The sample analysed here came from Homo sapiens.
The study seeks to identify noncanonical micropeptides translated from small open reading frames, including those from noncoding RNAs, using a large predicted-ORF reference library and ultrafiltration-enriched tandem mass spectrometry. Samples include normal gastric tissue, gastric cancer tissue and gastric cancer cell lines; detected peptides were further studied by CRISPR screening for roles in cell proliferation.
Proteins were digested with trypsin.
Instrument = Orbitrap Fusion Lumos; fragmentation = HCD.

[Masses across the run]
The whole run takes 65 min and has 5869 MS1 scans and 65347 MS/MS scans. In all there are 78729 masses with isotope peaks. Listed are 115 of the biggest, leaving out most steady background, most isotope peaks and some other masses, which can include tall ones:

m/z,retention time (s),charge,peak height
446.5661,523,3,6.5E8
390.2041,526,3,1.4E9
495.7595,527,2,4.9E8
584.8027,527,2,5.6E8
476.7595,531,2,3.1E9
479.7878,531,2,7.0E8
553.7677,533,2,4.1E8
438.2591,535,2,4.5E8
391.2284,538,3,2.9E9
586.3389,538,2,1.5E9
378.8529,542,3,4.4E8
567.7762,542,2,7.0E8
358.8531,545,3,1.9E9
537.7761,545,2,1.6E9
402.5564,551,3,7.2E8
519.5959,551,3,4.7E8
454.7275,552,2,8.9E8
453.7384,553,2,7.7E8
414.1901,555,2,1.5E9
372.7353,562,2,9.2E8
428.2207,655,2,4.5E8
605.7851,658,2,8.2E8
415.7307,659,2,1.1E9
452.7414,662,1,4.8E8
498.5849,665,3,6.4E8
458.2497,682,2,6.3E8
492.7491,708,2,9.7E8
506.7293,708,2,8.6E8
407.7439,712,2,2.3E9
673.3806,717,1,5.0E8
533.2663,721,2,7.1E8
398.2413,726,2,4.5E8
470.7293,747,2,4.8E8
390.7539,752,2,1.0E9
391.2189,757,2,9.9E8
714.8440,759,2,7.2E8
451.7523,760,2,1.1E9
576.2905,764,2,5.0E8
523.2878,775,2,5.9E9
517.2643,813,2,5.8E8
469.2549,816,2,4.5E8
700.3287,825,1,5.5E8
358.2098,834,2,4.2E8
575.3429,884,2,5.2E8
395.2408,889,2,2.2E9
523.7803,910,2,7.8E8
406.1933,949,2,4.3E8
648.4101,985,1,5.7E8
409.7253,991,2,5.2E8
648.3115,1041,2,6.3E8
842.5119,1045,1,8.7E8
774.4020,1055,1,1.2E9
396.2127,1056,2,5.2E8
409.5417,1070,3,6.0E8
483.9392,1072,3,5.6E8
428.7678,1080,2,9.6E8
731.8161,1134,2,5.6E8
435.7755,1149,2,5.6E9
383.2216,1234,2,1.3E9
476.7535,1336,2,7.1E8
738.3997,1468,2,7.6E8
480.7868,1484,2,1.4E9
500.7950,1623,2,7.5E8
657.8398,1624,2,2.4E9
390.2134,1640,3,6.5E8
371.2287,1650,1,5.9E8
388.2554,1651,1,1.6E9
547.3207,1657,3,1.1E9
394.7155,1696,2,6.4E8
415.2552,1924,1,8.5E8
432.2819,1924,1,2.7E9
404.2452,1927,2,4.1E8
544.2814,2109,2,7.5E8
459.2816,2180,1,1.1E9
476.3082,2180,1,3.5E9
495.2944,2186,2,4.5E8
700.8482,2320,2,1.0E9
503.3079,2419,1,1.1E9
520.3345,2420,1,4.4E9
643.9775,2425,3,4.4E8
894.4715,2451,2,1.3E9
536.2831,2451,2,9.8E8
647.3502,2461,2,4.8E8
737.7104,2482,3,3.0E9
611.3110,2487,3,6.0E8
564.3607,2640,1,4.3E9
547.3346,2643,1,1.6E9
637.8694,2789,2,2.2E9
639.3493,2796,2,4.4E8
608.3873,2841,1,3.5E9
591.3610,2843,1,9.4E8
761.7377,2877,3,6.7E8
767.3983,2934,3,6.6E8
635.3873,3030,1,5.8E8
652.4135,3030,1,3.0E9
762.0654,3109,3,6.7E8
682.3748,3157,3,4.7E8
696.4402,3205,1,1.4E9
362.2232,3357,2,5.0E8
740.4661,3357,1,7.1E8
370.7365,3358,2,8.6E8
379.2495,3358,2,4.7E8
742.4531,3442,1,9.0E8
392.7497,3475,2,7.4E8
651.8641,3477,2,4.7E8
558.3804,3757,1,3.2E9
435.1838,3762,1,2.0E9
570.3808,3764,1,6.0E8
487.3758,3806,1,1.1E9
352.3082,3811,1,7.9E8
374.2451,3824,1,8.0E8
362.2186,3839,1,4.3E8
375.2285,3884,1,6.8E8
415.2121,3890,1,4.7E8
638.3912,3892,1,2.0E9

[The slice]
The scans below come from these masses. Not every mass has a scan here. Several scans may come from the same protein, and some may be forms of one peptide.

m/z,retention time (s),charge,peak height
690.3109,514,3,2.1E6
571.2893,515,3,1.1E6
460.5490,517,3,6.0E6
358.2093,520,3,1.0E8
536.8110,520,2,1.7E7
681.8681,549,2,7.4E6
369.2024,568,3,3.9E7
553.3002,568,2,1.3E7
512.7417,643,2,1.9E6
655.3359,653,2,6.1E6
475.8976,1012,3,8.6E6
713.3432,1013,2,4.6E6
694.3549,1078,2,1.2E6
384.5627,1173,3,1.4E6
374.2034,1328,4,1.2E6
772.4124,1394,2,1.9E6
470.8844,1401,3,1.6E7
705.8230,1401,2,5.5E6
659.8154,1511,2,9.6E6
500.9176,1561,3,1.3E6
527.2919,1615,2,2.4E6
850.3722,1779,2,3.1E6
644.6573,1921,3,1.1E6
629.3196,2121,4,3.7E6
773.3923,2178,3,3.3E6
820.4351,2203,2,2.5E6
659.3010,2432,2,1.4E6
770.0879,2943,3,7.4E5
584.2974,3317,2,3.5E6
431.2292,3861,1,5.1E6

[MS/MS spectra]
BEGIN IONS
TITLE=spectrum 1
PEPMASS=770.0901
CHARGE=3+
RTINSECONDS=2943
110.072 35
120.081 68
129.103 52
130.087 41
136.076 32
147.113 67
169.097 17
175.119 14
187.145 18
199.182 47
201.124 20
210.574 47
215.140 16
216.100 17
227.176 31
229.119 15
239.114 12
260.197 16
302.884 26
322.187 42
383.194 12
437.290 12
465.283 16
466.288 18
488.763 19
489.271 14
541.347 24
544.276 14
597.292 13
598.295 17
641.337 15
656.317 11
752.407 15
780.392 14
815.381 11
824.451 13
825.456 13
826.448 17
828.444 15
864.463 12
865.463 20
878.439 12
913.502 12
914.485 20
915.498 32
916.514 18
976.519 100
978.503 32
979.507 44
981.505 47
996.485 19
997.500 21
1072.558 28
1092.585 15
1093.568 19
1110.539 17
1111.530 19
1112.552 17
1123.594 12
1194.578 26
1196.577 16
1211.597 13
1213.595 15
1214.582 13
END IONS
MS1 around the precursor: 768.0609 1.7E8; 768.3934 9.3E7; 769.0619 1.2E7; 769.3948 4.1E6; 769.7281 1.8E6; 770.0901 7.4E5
Labelled peaks:
175.119 → y1 +R
322.187 → y2 +F
780.392 → y6
976.519 → y8 +PV
488.763 → y8++
1123.594 → y9 +F
1072.558 → b10
383.194 → b4-H2O
826.448 → b8-H2O
489.271 → internal-IDIF
544.276 → internal-PFAID
120.081 → imm(F)
Best hit: EATVKPFAIDIFPVTNKDFR
Match probability: 0.90
From: Inactive C-alpha-formylglycine-generating enzyme 2 (SUMF2, Q8NBJ7)

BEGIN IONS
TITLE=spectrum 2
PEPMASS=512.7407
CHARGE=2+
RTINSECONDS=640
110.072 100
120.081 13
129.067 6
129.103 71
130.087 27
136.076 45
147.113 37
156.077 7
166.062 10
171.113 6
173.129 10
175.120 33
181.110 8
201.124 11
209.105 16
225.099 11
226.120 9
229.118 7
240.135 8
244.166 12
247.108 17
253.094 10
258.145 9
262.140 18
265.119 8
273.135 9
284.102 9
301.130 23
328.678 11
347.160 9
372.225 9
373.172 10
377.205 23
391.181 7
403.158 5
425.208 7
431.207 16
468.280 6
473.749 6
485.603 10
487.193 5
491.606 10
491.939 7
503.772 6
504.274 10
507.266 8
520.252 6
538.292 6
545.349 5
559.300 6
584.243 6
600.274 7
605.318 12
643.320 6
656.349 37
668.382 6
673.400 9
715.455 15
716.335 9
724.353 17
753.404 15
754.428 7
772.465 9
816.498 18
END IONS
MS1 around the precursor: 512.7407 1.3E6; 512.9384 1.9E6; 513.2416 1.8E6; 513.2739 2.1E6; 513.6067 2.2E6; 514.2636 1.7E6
Labelled peaks:
147.113 → y1 +K
262.140 → y2 +D
425.208 → y3 +Y
538.292 → y4 +I
724.353 → y6 +AD
431.207 → y7++ +H
301.130 → b2 +YH
487.193 → b4 +AD
600.274 → b5 +I
129.103 → y1-H2O
130.087 → y1-NH3
373.172 → b6-H2O++
273.135 → a2
110.072 → imm(H)
136.076 → imm(Y)
Best hit: YHADIYDK
Match probability: 0.99
From: 14 kDa phosphohistidine phosphatase (PHPT1, Q9NRX4)

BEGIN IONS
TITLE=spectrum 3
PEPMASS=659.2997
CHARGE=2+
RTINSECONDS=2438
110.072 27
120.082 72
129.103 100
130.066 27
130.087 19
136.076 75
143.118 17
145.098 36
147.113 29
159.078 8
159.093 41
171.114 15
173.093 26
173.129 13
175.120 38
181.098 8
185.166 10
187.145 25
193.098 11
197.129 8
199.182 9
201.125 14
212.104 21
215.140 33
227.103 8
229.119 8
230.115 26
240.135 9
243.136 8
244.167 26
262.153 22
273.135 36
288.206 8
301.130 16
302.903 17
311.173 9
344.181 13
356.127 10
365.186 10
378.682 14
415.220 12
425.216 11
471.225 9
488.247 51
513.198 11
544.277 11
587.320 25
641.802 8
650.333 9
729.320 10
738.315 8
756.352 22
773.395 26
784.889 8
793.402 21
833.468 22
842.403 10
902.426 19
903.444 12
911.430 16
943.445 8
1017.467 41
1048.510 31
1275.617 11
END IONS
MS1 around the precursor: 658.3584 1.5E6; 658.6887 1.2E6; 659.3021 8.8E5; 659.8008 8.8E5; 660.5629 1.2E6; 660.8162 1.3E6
Labelled peaks:
175.120 → y1 +R
262.153 → y2 +S
488.247 → y4 +PE
587.320 → y5 +V
773.395 → y6 +W
1017.467 → y8 +DE
301.130 → b2 +NW
471.225 → y4-NH3
273.135 → a2
159.093 → imm(W)
Best hit: NWDEWVPESR
Match probability: 0.99
From: Isoform 2 of Mortality factor 4-like protein 1 (MORF4L1, Q9UBU8-2)

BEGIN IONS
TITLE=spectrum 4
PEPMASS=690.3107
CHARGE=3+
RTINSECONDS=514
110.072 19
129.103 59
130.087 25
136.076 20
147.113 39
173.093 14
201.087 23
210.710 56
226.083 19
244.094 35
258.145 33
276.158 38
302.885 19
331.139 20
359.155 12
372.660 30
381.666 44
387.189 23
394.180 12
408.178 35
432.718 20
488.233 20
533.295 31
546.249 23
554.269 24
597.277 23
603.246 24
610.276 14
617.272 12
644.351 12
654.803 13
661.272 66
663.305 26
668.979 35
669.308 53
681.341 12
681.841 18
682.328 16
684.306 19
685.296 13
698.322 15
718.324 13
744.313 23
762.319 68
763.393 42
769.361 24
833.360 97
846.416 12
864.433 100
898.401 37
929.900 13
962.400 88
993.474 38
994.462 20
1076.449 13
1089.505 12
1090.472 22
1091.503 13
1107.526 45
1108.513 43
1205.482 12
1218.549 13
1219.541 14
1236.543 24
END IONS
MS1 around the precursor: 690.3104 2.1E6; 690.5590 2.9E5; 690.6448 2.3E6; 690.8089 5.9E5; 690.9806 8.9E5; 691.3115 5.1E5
Labelled peaks:
147.113 → y1 +K
276.158 → y2 +E
533.295 → y4 +KE
763.393 → y6 +TE
864.433 → y7 +T
432.718 → y7++
993.474 → y8 +E
1107.526 → y9 +N
554.269 → y9++
1236.543 → y10 +E
546.249 → b4
661.272 → b5 +D
331.139 → b5++
762.319 → b6 +T
381.666 → b6++
833.360 → b7 +A
962.400 → b8 +E
1076.449 → b9 +N
1205.482 → b10 +E
603.246 → b10++
129.103 → y1-H2O
130.087 → y1-NH3
258.145 → y2-H2O
387.189 → y3-H2O
846.416 → y7-H2O
488.233 → y8-H2O++
1089.505 → y9-H2O
1090.472 → y9-NH3
1218.549 → y10-H2O
1219.541 → y10-NH3
610.276 → y10-NH3++
597.277 → b5-CH4SO
698.322 → b6-CH4SO
744.313 → b6-H2O
372.660 → b6-H2O++
769.361 → b7-CH4SO
408.178 → b7-H2O++
898.401 → b8-CH4SO
668.979 → precursor-CH4SO+++
684.306 → precursor-H2O+++
173.093 → internal-TA
201.087 → internal-AE
226.083 → internal-EN-H2O
244.094 → internal-EN
669.308 → precursor-CH4SO+++ M+1
Best hit: RM[Oxidation]QNDTAENETTEKEEK
Match probability: 0.99
From: Caldesmon (CALD1, Q05682)

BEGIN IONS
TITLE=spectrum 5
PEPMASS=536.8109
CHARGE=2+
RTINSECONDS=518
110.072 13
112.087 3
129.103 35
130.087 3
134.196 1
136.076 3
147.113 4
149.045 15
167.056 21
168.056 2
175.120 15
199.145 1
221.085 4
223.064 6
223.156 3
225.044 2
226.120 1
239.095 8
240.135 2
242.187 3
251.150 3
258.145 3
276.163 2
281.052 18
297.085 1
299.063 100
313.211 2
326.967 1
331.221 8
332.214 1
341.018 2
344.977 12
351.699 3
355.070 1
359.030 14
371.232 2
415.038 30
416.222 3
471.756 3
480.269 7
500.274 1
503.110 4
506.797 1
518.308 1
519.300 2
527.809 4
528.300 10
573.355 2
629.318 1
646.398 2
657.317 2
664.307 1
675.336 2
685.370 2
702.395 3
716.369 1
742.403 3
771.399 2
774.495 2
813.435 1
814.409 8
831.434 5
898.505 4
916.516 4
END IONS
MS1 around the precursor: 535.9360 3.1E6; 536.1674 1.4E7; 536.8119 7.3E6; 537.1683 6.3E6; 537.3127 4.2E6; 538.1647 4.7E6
Labelled peaks:
175.120 → y1 +R
331.221 → y2 +R
573.355 → y4 +IE
702.395 → y5 +E
351.699 → y5++
831.434 → y6 +E
416.222 → y6++
480.269 → y7++ +K
242.187 → b2 +LK
371.232 → b3 +E
500.274 → b4 +E
742.403 → b6 +IE
898.505 → b7 +R
313.211 → y2-H2O
685.370 → y5-NH3
813.435 → y6-H2O
814.409 → y6-NH3
471.756 → y7-NH3++
527.809 → precursor-H2O++
528.300 → precursor-NH3++
112.087 → imm(R-NH3)
Best hit: LKEEIERR
Match probability: 0.99
From: Caldesmon (CALD1, Q05682)

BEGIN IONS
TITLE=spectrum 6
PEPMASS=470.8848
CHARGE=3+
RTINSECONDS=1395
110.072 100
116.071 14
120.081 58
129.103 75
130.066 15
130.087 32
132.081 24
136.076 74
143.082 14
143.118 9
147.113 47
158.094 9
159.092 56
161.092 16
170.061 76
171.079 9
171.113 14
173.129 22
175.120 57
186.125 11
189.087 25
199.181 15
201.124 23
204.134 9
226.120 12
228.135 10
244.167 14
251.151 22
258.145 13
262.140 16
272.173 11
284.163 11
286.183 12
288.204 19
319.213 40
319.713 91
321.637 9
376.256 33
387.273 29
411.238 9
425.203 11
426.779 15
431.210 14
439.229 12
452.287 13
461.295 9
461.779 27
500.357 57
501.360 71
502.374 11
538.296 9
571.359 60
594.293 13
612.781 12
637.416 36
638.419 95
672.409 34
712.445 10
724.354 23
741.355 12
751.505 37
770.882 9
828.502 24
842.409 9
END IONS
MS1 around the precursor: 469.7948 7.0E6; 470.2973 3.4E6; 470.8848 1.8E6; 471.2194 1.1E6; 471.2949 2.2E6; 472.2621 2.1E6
Relative to scan 2, the neutral mass is about 386.17 Da heavier. Shared peaks include scan 2's y1, y2, y3, y6 and y7++.
Labelled peaks:
147.113 → y1 +K
262.140 → y2 +D
425.203 → y3 +Y
724.354 → y6 +ADI
431.210 → y7++ +H
612.781 → y10++ +AEY
129.103 → y1-H2O
130.087 → y1-NH3
110.072 → imm(H)
136.076 → imm(Y)
159.092 → imm(W)
Best hit: WAEYHADIYDK
Match probability: 0.99
From: 14 kDa phosphohistidine phosphatase (PHPT1, Q9NRX4)

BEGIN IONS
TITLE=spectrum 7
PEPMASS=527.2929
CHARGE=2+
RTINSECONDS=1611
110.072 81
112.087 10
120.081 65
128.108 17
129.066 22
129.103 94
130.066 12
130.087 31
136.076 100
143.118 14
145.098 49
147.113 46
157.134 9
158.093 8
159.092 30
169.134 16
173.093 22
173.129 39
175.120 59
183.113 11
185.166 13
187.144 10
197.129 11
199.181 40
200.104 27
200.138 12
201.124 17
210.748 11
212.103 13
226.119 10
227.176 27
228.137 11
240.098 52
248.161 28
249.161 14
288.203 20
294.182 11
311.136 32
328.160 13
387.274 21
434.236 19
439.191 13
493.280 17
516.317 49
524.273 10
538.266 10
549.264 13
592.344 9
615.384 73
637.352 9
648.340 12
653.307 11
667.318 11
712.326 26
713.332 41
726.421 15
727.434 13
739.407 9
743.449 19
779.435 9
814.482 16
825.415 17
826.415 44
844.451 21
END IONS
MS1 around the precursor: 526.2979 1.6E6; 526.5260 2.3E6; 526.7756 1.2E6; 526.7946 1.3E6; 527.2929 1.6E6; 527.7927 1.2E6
Labelled peaks:
175.120 → y1 +R
288.203 → y2 +I
387.274 → y3 +V
516.317 → y4 +E
615.384 → y5 +V
743.449 → y6 +Q
814.482 → y7 +A
240.098 → b2 +[Gln->pyro-Glu]-QQ
311.136 → b3 +A
439.191 → b4 +Q
538.266 → b5 +V
158.093 → y1-NH3
726.421 → y6-NH3
212.103 → a2
328.160 → internal-QAQ
112.087 → imm(R-NH3)
Best hit: [Gln->pyro-Glu]-QQAQVEVIR
Match probability: 0.99
From: Intermembrane lipid transfer protein VPS13C (VPS13C, Q709C8)

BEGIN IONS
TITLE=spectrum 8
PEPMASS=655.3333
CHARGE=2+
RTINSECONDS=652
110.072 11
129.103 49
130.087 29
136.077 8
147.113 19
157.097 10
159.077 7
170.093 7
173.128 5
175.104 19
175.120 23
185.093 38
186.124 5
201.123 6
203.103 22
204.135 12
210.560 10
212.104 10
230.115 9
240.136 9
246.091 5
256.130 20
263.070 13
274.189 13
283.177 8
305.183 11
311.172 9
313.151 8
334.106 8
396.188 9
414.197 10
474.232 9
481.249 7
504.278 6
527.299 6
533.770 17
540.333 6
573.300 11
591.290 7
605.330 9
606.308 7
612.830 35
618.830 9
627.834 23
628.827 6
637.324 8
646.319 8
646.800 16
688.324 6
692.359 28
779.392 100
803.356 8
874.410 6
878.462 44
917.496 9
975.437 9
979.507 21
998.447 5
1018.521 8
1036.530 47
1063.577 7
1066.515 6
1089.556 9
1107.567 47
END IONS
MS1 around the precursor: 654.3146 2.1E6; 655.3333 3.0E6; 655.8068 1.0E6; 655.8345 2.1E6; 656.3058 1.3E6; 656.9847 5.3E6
Labelled peaks:
175.120 → y1 +R
274.189 → y2 +V
504.278 → y4 +TE
605.330 → y5 +T
692.359 → y6 +S
779.392 → y7 +S
878.462 → y8 +V
979.507 → y9 +T
1036.530 → y10 +G
1107.567 → y11 +A
203.103 → b2 +TT
481.249 → y9-H2O++
1018.521 → y10-H2O
1089.556 → y11-H2O
185.093 → b2-H2O
256.130 → b3-H2O
313.151 → b4-H2O
414.197 → b5-H2O
159.077 → internal-GT
173.128 → internal-TV-CO
201.123 → internal-TV
212.104 → internal-TAG-H2O
230.115 → internal-TAG
Best hit: TTAGTVSSTTEVR
Match probability: 0.99
From: Protein phosphatase 1 regulatory subunit 12A (PPP1R12A, O14974)

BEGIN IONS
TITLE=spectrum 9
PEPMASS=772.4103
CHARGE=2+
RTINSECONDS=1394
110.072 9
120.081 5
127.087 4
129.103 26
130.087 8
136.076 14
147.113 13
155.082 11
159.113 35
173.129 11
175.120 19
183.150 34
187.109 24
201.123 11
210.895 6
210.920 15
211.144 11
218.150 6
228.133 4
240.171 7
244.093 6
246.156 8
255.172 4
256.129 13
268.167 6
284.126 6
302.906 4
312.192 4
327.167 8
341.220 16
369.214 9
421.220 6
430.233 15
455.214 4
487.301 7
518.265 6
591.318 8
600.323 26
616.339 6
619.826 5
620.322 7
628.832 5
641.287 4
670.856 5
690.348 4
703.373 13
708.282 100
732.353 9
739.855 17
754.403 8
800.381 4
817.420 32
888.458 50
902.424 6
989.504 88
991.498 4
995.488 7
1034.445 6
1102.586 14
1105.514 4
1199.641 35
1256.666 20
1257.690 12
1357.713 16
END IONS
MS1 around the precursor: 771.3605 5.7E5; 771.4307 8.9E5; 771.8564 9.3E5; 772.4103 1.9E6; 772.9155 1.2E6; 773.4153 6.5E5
Labelled peaks:
175.120 → y1 +R
246.156 → y2 +A
487.301 → y4 +QI
616.339 → y5 +E
703.373 → y6 +S
817.420 → y7 +N
888.458 → y8 +A
989.504 → y9 +T
1102.586 → y10 +I
1199.641 → y11 +P
600.323 → y11++
1256.666 → y12 +G
628.832 → y12++
1357.713 → y13 +T
187.109 → b2 +SV
800.381 → y7-NH3
591.318 → y11-H2O++
619.826 → y12-H2O++
620.322 → y12-NH3++
327.167 → b4-H2O
159.113 → a2
127.087 → internal-GP-CO
155.082 → internal-GP
173.129 → internal-VT-CO
183.150 → internal-PI-CO
201.123 → internal-VT
211.144 → internal-PI
256.129 → internal-TGP
268.167 → internal-GPI
312.192 → internal-PIT
369.214 → internal-TGPI
Best hit: SVTGPITANSEQIAR
Match probability: 0.99
From: TOM1-like protein 2 (TOM1L2, Q6ZVM7)

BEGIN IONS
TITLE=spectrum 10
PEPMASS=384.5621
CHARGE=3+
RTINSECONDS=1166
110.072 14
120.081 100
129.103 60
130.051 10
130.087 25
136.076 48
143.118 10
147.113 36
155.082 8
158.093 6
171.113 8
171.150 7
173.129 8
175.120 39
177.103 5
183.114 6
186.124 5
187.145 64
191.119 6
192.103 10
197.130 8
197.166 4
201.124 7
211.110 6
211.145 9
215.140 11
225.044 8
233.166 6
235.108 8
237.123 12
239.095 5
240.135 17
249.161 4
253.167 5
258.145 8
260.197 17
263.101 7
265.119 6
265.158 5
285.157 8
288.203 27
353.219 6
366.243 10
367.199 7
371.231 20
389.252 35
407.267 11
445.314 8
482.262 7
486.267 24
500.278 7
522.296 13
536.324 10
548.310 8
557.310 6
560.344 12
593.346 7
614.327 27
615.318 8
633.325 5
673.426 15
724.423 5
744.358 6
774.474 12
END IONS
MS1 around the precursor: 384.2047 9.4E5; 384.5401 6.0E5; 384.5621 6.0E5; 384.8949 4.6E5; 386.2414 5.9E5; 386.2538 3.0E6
Labelled peaks:
147.113 → y1 +K
445.314 → y4 +GLK
560.344 → y5 +D
673.426 → y6 +I
774.474 → y7 +T
215.140 → b2 +TI
129.103 → y1-H2O
130.087 → y1-NH3
197.130 → b2-H2O
187.145 → a2
136.076 → imm(Y)
Best hit: TIYTIDGLKK
Match probability: 0.95
From: Serine/threonine-protein kinase DCLK1 (DCLK1, O15075)
Probable second peptide in the scan: IRTDAGFTLR, charge 3, m/z 383.89; its peaks: y1 175.120, y2 288.203, y3 389.252, b4 486.267, y4 536.324, b5 557.310, y5 593.346, b6 614.327

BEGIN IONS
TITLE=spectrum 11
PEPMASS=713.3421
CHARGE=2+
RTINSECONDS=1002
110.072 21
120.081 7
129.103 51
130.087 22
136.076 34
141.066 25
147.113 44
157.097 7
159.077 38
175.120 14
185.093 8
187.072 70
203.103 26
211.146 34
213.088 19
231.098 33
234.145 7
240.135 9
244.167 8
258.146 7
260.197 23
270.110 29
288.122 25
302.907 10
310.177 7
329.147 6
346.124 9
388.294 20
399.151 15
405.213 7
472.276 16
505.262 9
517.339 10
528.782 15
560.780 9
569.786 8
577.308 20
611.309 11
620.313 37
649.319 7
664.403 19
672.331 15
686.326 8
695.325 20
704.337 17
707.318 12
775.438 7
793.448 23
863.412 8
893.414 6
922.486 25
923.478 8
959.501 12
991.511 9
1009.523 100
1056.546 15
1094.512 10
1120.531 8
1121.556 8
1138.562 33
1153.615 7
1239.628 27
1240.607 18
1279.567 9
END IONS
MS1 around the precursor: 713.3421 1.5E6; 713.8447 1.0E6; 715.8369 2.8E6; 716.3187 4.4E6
Labelled peaks:
147.113 → y1 +K
260.197 → y2 +L
388.294 → y3 +K
517.339 → y4 +E
664.403 → y5 +F
793.448 → y6 +E
922.486 → y7 +E
1009.523 → y8 +S
505.262 → y8++
1138.562 → y9 +E
569.786 → y9++
1239.628 → y10 +T
620.313 → y10++
187.072 → b2 +GE
288.122 → b3 +T
1279.567 → b11
129.103 → y1-H2O
130.087 → y1-NH3
775.438 → y6-H2O
991.511 → y8-H2O
1120.531 → y9-H2O
1121.556 → y9-NH3
560.780 → y9-H2O++
611.309 → y10-H2O++
270.110 → b3-H2O
399.151 → b4-H2O
159.077 → a2
704.337 → precursor-H2O++
203.103 → internal-ET-CO
213.088 → internal-ET-H2O
231.098 → internal-ET
240.135 → internal-EK-H2O
258.146 → internal-EK
346.124 → internal-ESE
405.213 → internal-FEK
120.081 → imm(F)
Best hit: GETESEEFEKLK
Match probability: 0.99
From: Caldesmon (CALD1, Q05682)

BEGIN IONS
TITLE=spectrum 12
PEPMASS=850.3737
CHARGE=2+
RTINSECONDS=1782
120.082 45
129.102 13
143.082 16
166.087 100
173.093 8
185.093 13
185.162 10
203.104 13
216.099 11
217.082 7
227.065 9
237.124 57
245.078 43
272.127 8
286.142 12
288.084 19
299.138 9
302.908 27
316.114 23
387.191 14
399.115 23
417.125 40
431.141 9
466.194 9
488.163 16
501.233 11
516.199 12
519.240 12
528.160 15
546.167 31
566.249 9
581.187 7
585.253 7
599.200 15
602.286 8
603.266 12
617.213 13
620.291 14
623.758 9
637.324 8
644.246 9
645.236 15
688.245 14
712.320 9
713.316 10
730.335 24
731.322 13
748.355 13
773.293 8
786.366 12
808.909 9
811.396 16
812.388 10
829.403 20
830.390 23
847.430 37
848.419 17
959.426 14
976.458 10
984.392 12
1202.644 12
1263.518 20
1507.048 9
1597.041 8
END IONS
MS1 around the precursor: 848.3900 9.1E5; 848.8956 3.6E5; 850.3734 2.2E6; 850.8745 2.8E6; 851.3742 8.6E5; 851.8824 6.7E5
Labelled peaks:
166.087 → y1 +F
237.124 → y2 +A
203.104 → b2 +TT
519.240 → b5 +TTN
620.291 → b6 +T
748.355 → b7 +Q
847.430 → b8 +V
976.458 → b9 +E
1263.518 → b12 +GDD
185.093 → b2-H2O
286.142 → b3-H2O
387.191 → b4-H2O
501.233 → b5-H2O
602.286 → b6-H2O
603.266 → b6-NH3
730.335 → b7-H2O
731.322 → b7-NH3
829.403 → b8-H2O
830.390 → b8-NH3
959.426 → b9-NH3
143.082 → internal-AA
216.099 → internal-TN
217.082 → internal-DE-CO
227.065 → internal-DE-H2O
245.078 → internal-DE
272.127 → internal-EAA
288.084 → internal-GDD
316.114 → internal-DEA
417.125 → internal-EGDD
431.141 → internal-DDEA
120.082 → imm(F)
Best hit: TTTTNTQVEGDDEAAF
Match probability: 0.99
From: Caldesmon (CALD1, Q05682)

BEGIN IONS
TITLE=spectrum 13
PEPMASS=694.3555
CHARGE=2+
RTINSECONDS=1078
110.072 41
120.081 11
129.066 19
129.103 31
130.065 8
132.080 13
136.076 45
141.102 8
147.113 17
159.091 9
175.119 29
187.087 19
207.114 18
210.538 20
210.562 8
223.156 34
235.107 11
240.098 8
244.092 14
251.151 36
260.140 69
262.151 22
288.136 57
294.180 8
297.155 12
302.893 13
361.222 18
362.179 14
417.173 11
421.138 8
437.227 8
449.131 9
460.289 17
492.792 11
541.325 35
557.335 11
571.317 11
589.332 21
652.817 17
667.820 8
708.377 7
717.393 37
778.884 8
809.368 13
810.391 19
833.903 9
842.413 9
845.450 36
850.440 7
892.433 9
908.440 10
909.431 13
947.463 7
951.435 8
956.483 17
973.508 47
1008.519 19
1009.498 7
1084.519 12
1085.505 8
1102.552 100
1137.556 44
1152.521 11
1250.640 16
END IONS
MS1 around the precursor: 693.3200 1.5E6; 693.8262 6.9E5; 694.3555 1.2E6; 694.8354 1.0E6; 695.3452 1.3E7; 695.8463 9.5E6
Labelled peaks:
175.119 → y1 +R
850.440 → y7
1008.519 → y9 +SA
1137.556 → y10 +E
1250.640 → y11 +L
251.151 → b2 +HL
362.179 → b7++
223.156 → a2
110.072 → imm(H)
120.081 → imm(F)
Best hit: HLESAGQTEIFR
Match probability: 0.99
From: Spermatogenesis-defective protein 39 homolog (VIPAS39, Q9H9C1)
Probable second peptide in the scan: TWEQQQEVVSR, charge 2, m/z 695.34; its peaks: y2 262.151, b2 288.136, y3 361.222, y4 460.289, y5 589.332, y6 717.393, y7 845.450, y8 973.508, y9 1102.552

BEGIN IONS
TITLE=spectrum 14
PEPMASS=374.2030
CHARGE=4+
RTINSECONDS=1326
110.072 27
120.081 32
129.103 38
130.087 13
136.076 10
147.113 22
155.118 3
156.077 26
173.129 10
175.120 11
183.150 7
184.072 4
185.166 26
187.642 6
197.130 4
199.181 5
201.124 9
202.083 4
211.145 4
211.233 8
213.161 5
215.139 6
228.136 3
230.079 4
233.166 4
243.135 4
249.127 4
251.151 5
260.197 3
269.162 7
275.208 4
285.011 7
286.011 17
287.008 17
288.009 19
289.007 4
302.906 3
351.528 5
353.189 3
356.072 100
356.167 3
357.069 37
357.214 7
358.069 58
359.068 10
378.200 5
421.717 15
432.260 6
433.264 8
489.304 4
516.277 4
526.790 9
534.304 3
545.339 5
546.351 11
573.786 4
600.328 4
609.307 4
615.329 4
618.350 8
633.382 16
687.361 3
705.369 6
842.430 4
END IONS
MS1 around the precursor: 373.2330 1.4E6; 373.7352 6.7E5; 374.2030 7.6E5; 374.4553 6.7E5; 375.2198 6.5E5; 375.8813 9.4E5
Labelled peaks:
156.077 → y1 +H
269.162 → y2 +L
705.369 → y6
353.189 → y6++
842.430 → y7 +H
421.717 → y7++
526.790 → y9++ +PI
351.528 → y9+++
213.161 → b2 +VI
251.151 → y2-H2O
687.361 → y6-H2O
185.166 → a2
110.072 → imm(H)
Best hit: VINDPIHGHIELH
Match probability: 0.85
From: Deoxynucleoside triphosphate triphosphohydrolase SAMHD1 (SAMHD1, Q9Y3Z3)

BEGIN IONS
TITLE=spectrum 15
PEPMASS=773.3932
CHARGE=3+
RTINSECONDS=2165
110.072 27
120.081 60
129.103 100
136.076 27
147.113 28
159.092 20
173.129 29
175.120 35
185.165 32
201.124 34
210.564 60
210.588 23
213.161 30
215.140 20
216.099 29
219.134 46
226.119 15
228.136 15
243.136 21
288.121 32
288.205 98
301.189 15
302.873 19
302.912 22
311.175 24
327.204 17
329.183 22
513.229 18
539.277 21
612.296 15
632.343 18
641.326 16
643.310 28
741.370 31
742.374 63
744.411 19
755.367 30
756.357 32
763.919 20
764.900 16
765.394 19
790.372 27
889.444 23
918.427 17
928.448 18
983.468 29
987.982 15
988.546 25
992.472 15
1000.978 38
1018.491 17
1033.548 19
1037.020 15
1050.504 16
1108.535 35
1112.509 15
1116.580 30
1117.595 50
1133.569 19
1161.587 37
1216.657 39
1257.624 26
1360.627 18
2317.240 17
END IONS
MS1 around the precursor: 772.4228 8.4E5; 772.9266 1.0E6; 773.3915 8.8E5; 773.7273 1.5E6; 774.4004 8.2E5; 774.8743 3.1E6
Labelled peaks:
219.134 → y2 +IS
643.310 → b6
742.374 → b7 +V
889.444 → b8 +F
1018.491 → b9 +E
1360.627 → b12 +NLD
1000.978 → b18++
1050.504 → b19++ +V
201.124 → y2-H2O
928.448 → b17-NH3++
992.472 → b18-NH3++
288.121 → internal-GET
329.183 → internal-TQV
513.229 → internal-PGETQ
612.296 → internal-PGETQV
120.081 → imm(F)
Best hit: ADKQEAVFENLDKPGETQVIS
Match probability: 0.90
From: Sulfide:quinone oxidoreductase, mitochondrial (SQOR, Q9Y6N5)

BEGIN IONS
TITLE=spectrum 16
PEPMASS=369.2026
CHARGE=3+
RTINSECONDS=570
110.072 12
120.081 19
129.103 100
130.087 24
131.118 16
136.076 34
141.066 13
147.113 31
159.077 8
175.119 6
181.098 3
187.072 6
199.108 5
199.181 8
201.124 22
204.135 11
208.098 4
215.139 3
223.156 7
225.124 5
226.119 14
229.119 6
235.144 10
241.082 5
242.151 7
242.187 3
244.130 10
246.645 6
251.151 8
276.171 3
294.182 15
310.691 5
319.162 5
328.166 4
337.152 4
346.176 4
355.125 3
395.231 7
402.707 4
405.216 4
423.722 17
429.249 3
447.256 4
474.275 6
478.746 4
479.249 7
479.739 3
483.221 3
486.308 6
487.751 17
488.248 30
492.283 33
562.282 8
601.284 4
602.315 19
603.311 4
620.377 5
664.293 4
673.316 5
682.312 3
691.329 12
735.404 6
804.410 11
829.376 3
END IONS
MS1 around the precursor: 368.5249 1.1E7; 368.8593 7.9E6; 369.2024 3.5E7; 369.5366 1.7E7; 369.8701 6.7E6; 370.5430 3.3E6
Labelled peaks:
147.113 → y1 +K
294.182 → y2 +F
395.231 → y3 +T
492.283 → y4 +P
246.645 → y4++
620.377 → y5 +K
310.691 → y5++
735.404 → y6 +D
242.151 → b2 +LQ
129.103 → y1-H2O
130.087 → y1-NH3
276.171 → y2-H2O
474.275 → y4-H2O
423.722 → y7-H2O++
487.751 → y8-H2O++
488.248 → y8-NH3++
225.124 → b2-NH3
328.166 → internal-PTF-H2O
346.176 → internal-PTF
120.081 → imm(F)
Best hit: LQEDKPTFK
Match probability: 0.99
From: Caldesmon (CALD1, Q05682)

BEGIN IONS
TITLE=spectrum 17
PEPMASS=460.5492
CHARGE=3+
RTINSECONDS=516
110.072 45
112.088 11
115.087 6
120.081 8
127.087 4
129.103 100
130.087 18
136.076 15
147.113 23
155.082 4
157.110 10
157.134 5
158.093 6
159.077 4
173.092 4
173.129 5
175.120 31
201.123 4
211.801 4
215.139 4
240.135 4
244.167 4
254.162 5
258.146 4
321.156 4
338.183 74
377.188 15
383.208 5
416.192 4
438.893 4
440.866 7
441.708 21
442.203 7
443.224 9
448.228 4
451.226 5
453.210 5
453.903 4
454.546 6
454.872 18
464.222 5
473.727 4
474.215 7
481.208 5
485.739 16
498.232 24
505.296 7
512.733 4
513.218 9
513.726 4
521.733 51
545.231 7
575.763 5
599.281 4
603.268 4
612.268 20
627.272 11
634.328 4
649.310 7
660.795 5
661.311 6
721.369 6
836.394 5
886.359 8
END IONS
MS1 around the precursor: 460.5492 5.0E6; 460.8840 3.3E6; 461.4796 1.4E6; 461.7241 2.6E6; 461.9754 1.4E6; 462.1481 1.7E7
Labelled peaks:
175.120 → y1 +R
338.183 → y2 +Y
453.210 → y3 +D
377.188 → y6++ +SGR
441.708 → y7++ +E
612.268 → y10++ +PED
254.162 → b2 +RP
383.208 → b3 +E
498.232 → b4 +D
627.272 → b5 +E
464.222 → b8++ +SGR
521.733 → b9++ +D
603.268 → b10++ +Y
157.110 → y1-H2O
158.093 → y1-NH3
321.156 → y2-NH3
649.310 → y5-NH3
481.208 → b4-NH3
512.733 → b9-H2O++
513.218 → b9-NH3++
599.281 → a5
454.546 → precursor-H2O+++
454.872 → precursor-NH3+++
416.192 → internal-SGRD
112.088 → imm(R-NH3)
136.076 → imm(Y)
Best hit: RPEDESGRDYR
Match probability: 0.99
From: Regulator of nonsense transcripts 3B (UPF3B, Q9BZI7)

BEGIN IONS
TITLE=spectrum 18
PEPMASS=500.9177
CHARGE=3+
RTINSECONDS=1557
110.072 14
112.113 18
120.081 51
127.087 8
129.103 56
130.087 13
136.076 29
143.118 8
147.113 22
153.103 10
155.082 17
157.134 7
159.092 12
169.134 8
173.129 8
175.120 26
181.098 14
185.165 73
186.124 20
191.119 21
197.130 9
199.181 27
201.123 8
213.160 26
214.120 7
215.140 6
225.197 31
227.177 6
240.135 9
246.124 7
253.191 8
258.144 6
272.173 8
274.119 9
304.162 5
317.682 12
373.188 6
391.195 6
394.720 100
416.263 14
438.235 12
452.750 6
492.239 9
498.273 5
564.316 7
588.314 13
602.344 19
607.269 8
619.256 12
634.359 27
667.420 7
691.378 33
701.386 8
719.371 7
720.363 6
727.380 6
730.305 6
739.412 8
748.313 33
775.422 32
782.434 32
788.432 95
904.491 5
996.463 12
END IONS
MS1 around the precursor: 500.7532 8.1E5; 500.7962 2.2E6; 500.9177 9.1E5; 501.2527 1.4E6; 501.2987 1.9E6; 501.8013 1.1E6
Labelled peaks:
175.120 → y1 +R
304.162 → y2 +E
391.195 → y3 +S
492.239 → y4 +T
607.269 → y5 +D
720.363 → y6 +L
996.463 → y8 +FE
214.120 → b2 +NV
373.188 → y3-H2O
186.124 → a2
120.081 → imm(F)
136.076 → imm(Y)
Best hit: NVYKFELDTSER
Match probability: 0.99
From: Dolichyl-diphosphooligosaccharide--protein glycosyltransferase subunit 2 (RPN2, P04844)

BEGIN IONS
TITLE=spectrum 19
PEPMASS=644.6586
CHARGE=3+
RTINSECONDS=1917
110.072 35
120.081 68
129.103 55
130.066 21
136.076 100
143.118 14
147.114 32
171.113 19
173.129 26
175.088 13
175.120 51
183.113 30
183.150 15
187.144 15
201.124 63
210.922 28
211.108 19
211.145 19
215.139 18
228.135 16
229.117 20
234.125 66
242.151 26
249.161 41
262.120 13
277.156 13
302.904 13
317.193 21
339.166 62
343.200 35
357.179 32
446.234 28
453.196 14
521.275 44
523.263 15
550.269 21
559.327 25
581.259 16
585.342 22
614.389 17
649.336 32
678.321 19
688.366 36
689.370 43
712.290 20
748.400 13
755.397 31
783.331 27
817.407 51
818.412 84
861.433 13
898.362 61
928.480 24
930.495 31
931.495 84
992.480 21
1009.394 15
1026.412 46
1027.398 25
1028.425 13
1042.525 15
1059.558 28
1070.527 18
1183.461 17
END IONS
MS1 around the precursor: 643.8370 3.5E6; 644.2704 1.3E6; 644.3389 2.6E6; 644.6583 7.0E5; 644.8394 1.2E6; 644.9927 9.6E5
Labelled peaks:
175.120 → y1 +R
550.269 → y4 +DIM[Oxidation]
649.336 → y5 +V
748.400 → y6 +V
992.480 → y8 +DE
242.151 → b2 +LQ
585.342 → y5-CH4SO
928.480 → y8-CH4SO
Best hit: LQQTQNQVDEVVDIM[Oxidation]R
Match probability: 0.90
From: Vesicle-associated membrane protein 3 (VAMP3, Q15836)
Probable second peptide in the scan: EVQLEELEAAR, charge 2, m/z 643.84; its peaks: y3 317.193, b3 357.179, y5 559.327, y6 688.366, y7 817.407, y8 930.495

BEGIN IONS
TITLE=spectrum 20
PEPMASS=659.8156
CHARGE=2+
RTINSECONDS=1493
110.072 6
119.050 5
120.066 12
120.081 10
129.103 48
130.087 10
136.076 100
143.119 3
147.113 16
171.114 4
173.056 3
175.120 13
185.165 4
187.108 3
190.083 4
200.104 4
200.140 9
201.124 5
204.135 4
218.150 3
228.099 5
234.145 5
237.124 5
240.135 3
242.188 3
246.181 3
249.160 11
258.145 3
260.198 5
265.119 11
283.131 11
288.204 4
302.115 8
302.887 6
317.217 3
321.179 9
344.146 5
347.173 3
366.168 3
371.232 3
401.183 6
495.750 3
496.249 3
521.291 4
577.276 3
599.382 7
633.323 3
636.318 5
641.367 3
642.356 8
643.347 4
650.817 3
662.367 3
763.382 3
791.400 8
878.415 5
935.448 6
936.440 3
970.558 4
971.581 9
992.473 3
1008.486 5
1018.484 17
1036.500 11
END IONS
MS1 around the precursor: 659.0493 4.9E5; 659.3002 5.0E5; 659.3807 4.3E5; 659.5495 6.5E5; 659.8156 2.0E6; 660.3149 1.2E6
Labelled peaks:
120.066 → y1 +T
283.131 → y2 +Y
242.188 → b2 +KI
371.232 → b3 +E
633.323 → b5 +FD
791.400 → b7 +SA
935.448 → b9 +SG
1036.500 → b10 +T
265.119 → y2-H2O
366.168 → y3-H2O
1018.484 → b10-H2O
120.081 → imm(F)
136.076 → imm(Y)
Best hit: KIEFDSASGTYT
Match probability: 0.99
From: Dolichyl-diphosphooligosaccharide--protein glycosyltransferase subunit 2 (RPN2, P04844)

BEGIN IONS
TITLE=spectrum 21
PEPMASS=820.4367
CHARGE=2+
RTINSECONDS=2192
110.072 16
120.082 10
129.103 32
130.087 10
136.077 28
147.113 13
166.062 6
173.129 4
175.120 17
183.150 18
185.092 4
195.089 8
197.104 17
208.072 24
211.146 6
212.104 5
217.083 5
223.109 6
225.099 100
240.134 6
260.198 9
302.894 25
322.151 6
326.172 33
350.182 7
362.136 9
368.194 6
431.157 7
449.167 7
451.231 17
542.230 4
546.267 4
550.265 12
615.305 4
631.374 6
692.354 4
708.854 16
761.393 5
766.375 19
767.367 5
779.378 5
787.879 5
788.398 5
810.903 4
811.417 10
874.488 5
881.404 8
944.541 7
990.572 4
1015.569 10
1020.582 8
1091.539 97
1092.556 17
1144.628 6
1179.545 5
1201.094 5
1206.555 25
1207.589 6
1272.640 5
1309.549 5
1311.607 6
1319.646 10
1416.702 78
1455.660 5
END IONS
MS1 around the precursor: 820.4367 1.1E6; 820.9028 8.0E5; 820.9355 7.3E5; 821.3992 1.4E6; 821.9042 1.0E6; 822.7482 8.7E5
Labelled peaks:
147.113 → y1 +K
260.198 → y2 +L
631.374 → y5 +LEE
944.541 → y8 +ALE
1015.569 → y9 +A
1144.628 → y10 +E
240.134 → b2 +[Gln->pyro-Glu]-QK
368.194 → b3 +Q
767.367 → b7
129.103 → y1-H2O
130.087 → y1-NH3
692.354 → y12-NH3++
223.109 → b2-NH3
350.182 → b3-H2O
811.417 → precursor-H2O++
Best hit: [Gln->pyro-Glu]-QKQQEAALELEELK
Match probability: 0.90
From: Caldesmon (CALD1, Q05682)
Probable second peptide in the scan: SHPLDPIDTVDFER, charge 2, m/z 820.90; its peaks: y1 175.120, b2 225.099, b3 322.151, y3 451.231, b5 550.265, y6 766.375, y7 881.404, y9 1091.539, y11 1319.646, y12 1416.702

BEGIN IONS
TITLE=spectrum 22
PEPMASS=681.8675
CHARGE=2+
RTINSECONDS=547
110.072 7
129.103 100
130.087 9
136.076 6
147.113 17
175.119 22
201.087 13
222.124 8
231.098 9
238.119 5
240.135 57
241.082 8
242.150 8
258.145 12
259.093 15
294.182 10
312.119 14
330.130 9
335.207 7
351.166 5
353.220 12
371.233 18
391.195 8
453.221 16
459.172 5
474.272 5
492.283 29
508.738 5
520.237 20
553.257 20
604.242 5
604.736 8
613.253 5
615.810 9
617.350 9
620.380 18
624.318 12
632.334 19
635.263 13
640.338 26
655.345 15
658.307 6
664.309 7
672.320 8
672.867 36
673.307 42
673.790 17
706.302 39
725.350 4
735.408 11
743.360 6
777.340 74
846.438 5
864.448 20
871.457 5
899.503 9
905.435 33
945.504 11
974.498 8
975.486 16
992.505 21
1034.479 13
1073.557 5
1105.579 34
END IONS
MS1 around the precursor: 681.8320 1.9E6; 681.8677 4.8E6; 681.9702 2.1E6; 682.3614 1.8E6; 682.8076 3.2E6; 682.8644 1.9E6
Relative to scan 16, this peptide measures about 257.13 Da heavier. Shared peaks include that scan's y1, y2, y4, y5 and y6.
Labelled peaks:
147.113 → y1 +K
294.182 → y2 +F
492.283 → y4 +PT
620.380 → y5 +K
735.408 → y6 +D
864.448 → y7 +E
992.505 → y8 +Q
1105.579 → y9 +L
617.350 → y10++ +K
258.145 → b2 +EK
371.233 → b3 +L
743.360 → b6 +QED
871.457 → b7 +K
129.103 → y1-H2O
130.087 → y1-NH3
474.272 → y4-H2O
846.438 → y7-H2O
974.498 → y8-H2O
975.486 → y8-NH3
240.135 → b2-H2O
353.220 → b3-H2O
725.350 → b6-H2O
672.867 → precursor-H2O++
Best hit: EKLQEDKPTFK
Match probability: 0.99
From: Caldesmon (CALD1, Q05682)

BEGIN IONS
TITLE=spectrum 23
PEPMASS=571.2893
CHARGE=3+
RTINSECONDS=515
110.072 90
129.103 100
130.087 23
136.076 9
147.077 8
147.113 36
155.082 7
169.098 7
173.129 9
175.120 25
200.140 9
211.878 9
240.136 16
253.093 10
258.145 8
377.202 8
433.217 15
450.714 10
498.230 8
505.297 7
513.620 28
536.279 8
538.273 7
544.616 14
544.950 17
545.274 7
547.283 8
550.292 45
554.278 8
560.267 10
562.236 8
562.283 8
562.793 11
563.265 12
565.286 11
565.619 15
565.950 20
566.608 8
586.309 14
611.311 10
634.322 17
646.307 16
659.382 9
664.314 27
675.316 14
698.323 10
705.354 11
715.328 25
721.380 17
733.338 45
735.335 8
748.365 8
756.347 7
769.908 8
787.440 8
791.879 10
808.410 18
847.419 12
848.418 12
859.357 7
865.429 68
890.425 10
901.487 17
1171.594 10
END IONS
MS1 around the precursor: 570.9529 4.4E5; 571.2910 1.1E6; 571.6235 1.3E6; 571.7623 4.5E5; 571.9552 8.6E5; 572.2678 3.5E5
Labelled peaks:
147.113 → y1 +K
377.202 → y3 +TE
505.297 → y4 +K
721.380 → y6 +SE
808.410 → y7 +S
865.429 → y8 +G
433.217 → y8++
791.879 → y15++
200.140 → b2 +KA
646.307 → b6
733.338 → b7 +S
129.103 → y1-H2O
130.087 → y1-NH3
258.145 → y2-H2O
847.419 → y8-H2O
715.328 → b7-H2O
848.418 → y8-H2O M+1
Best hit: KAESTESIGSSEKTEK isolated at M+1
Match probability: 0.99
From: Regulator of nonsense transcripts 3B (UPF3B, Q9BZI7)

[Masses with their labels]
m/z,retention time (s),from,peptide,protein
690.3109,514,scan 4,RM[Oxidation]QNDTAENETTEKEEK,CALD1
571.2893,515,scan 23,KAESTESIGSSEKTEK isolated at M+1,UPF3B
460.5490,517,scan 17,RPEDESGRDYR,UPF3B
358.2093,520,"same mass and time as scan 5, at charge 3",LKEEIERR,CALD1
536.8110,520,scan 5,LKEEIERR,CALD1
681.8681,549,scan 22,EKLQEDKPTFK,CALD1
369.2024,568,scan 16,LQEDKPTFK,CALD1
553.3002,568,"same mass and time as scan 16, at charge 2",LQEDKPTFK,CALD1
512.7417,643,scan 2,YHADIYDK,PHPT1
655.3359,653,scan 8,TTAGTVSSTTEVR,PPP1R12A
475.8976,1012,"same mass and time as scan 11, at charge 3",GETESEEFEKLK,CALD1
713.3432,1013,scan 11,GETESEEFEKLK,CALD1
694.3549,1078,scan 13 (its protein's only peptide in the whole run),HLESAGQTEIFR,VIPAS39 (rests on one peptide)
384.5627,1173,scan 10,TIYTIDGLKK,DCLK1
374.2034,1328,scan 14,VINDPIHGHIELH,SAMHD1
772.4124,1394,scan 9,SVTGPITANSEQIAR,TOM1L2
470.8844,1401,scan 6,WAEYHADIYDK,PHPT1
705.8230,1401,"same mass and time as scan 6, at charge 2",WAEYHADIYDK,PHPT1
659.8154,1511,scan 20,KIEFDSASGTYT,RPN2
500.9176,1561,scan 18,NVYKFELDTSER,RPN2
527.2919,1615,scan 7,[Gln->pyro-Glu]-QQAQVEVIR,VPS13C
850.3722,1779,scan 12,TTTTNTQVEGDDEAAF,CALD1
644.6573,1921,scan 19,LQQTQNQVDEVVDIM[Oxidation]R,VAMP3
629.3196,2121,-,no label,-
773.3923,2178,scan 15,ADKQEAVFENLDKPGETQVIS,SQOR
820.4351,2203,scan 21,[Gln->pyro-Glu]-QKQQEAALELEELK,CALD1
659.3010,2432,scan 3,NWDEWVPESR,MORF4L1
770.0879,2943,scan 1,EATVKPFAIDIFPVTNKDFR,SUMF2
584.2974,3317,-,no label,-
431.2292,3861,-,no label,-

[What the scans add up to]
- Scans 2 and 6: 2 peptides of 14 kDa phosphohistidine phosphatase (PHPT1, Q9NRX4). These scans cover residues 49-59 of its 125 residues.
- Scans 4, 5, 11, 12, 16, 21 and 22: 7 peptides of Caldesmon (CALD1, Q05682). These scans cover residues 81-96, 136-152, 449-459, 544-569 and 604-611 of its 793 residues.
- Scans 17 and 23: 2 peptides of Regulator of nonsense transcripts 3B (UPF3B, Q9BZI7). These scans cover residues 336-346 and 406-421 of its 483 residues.
- Scans 18 and 20: 2 peptides of Dolichyl-diphosphooligosaccharide--protein glycosyltransferase subunit 2 (RPN2, P04844). These scans cover residues 457-480 of its 631 residues.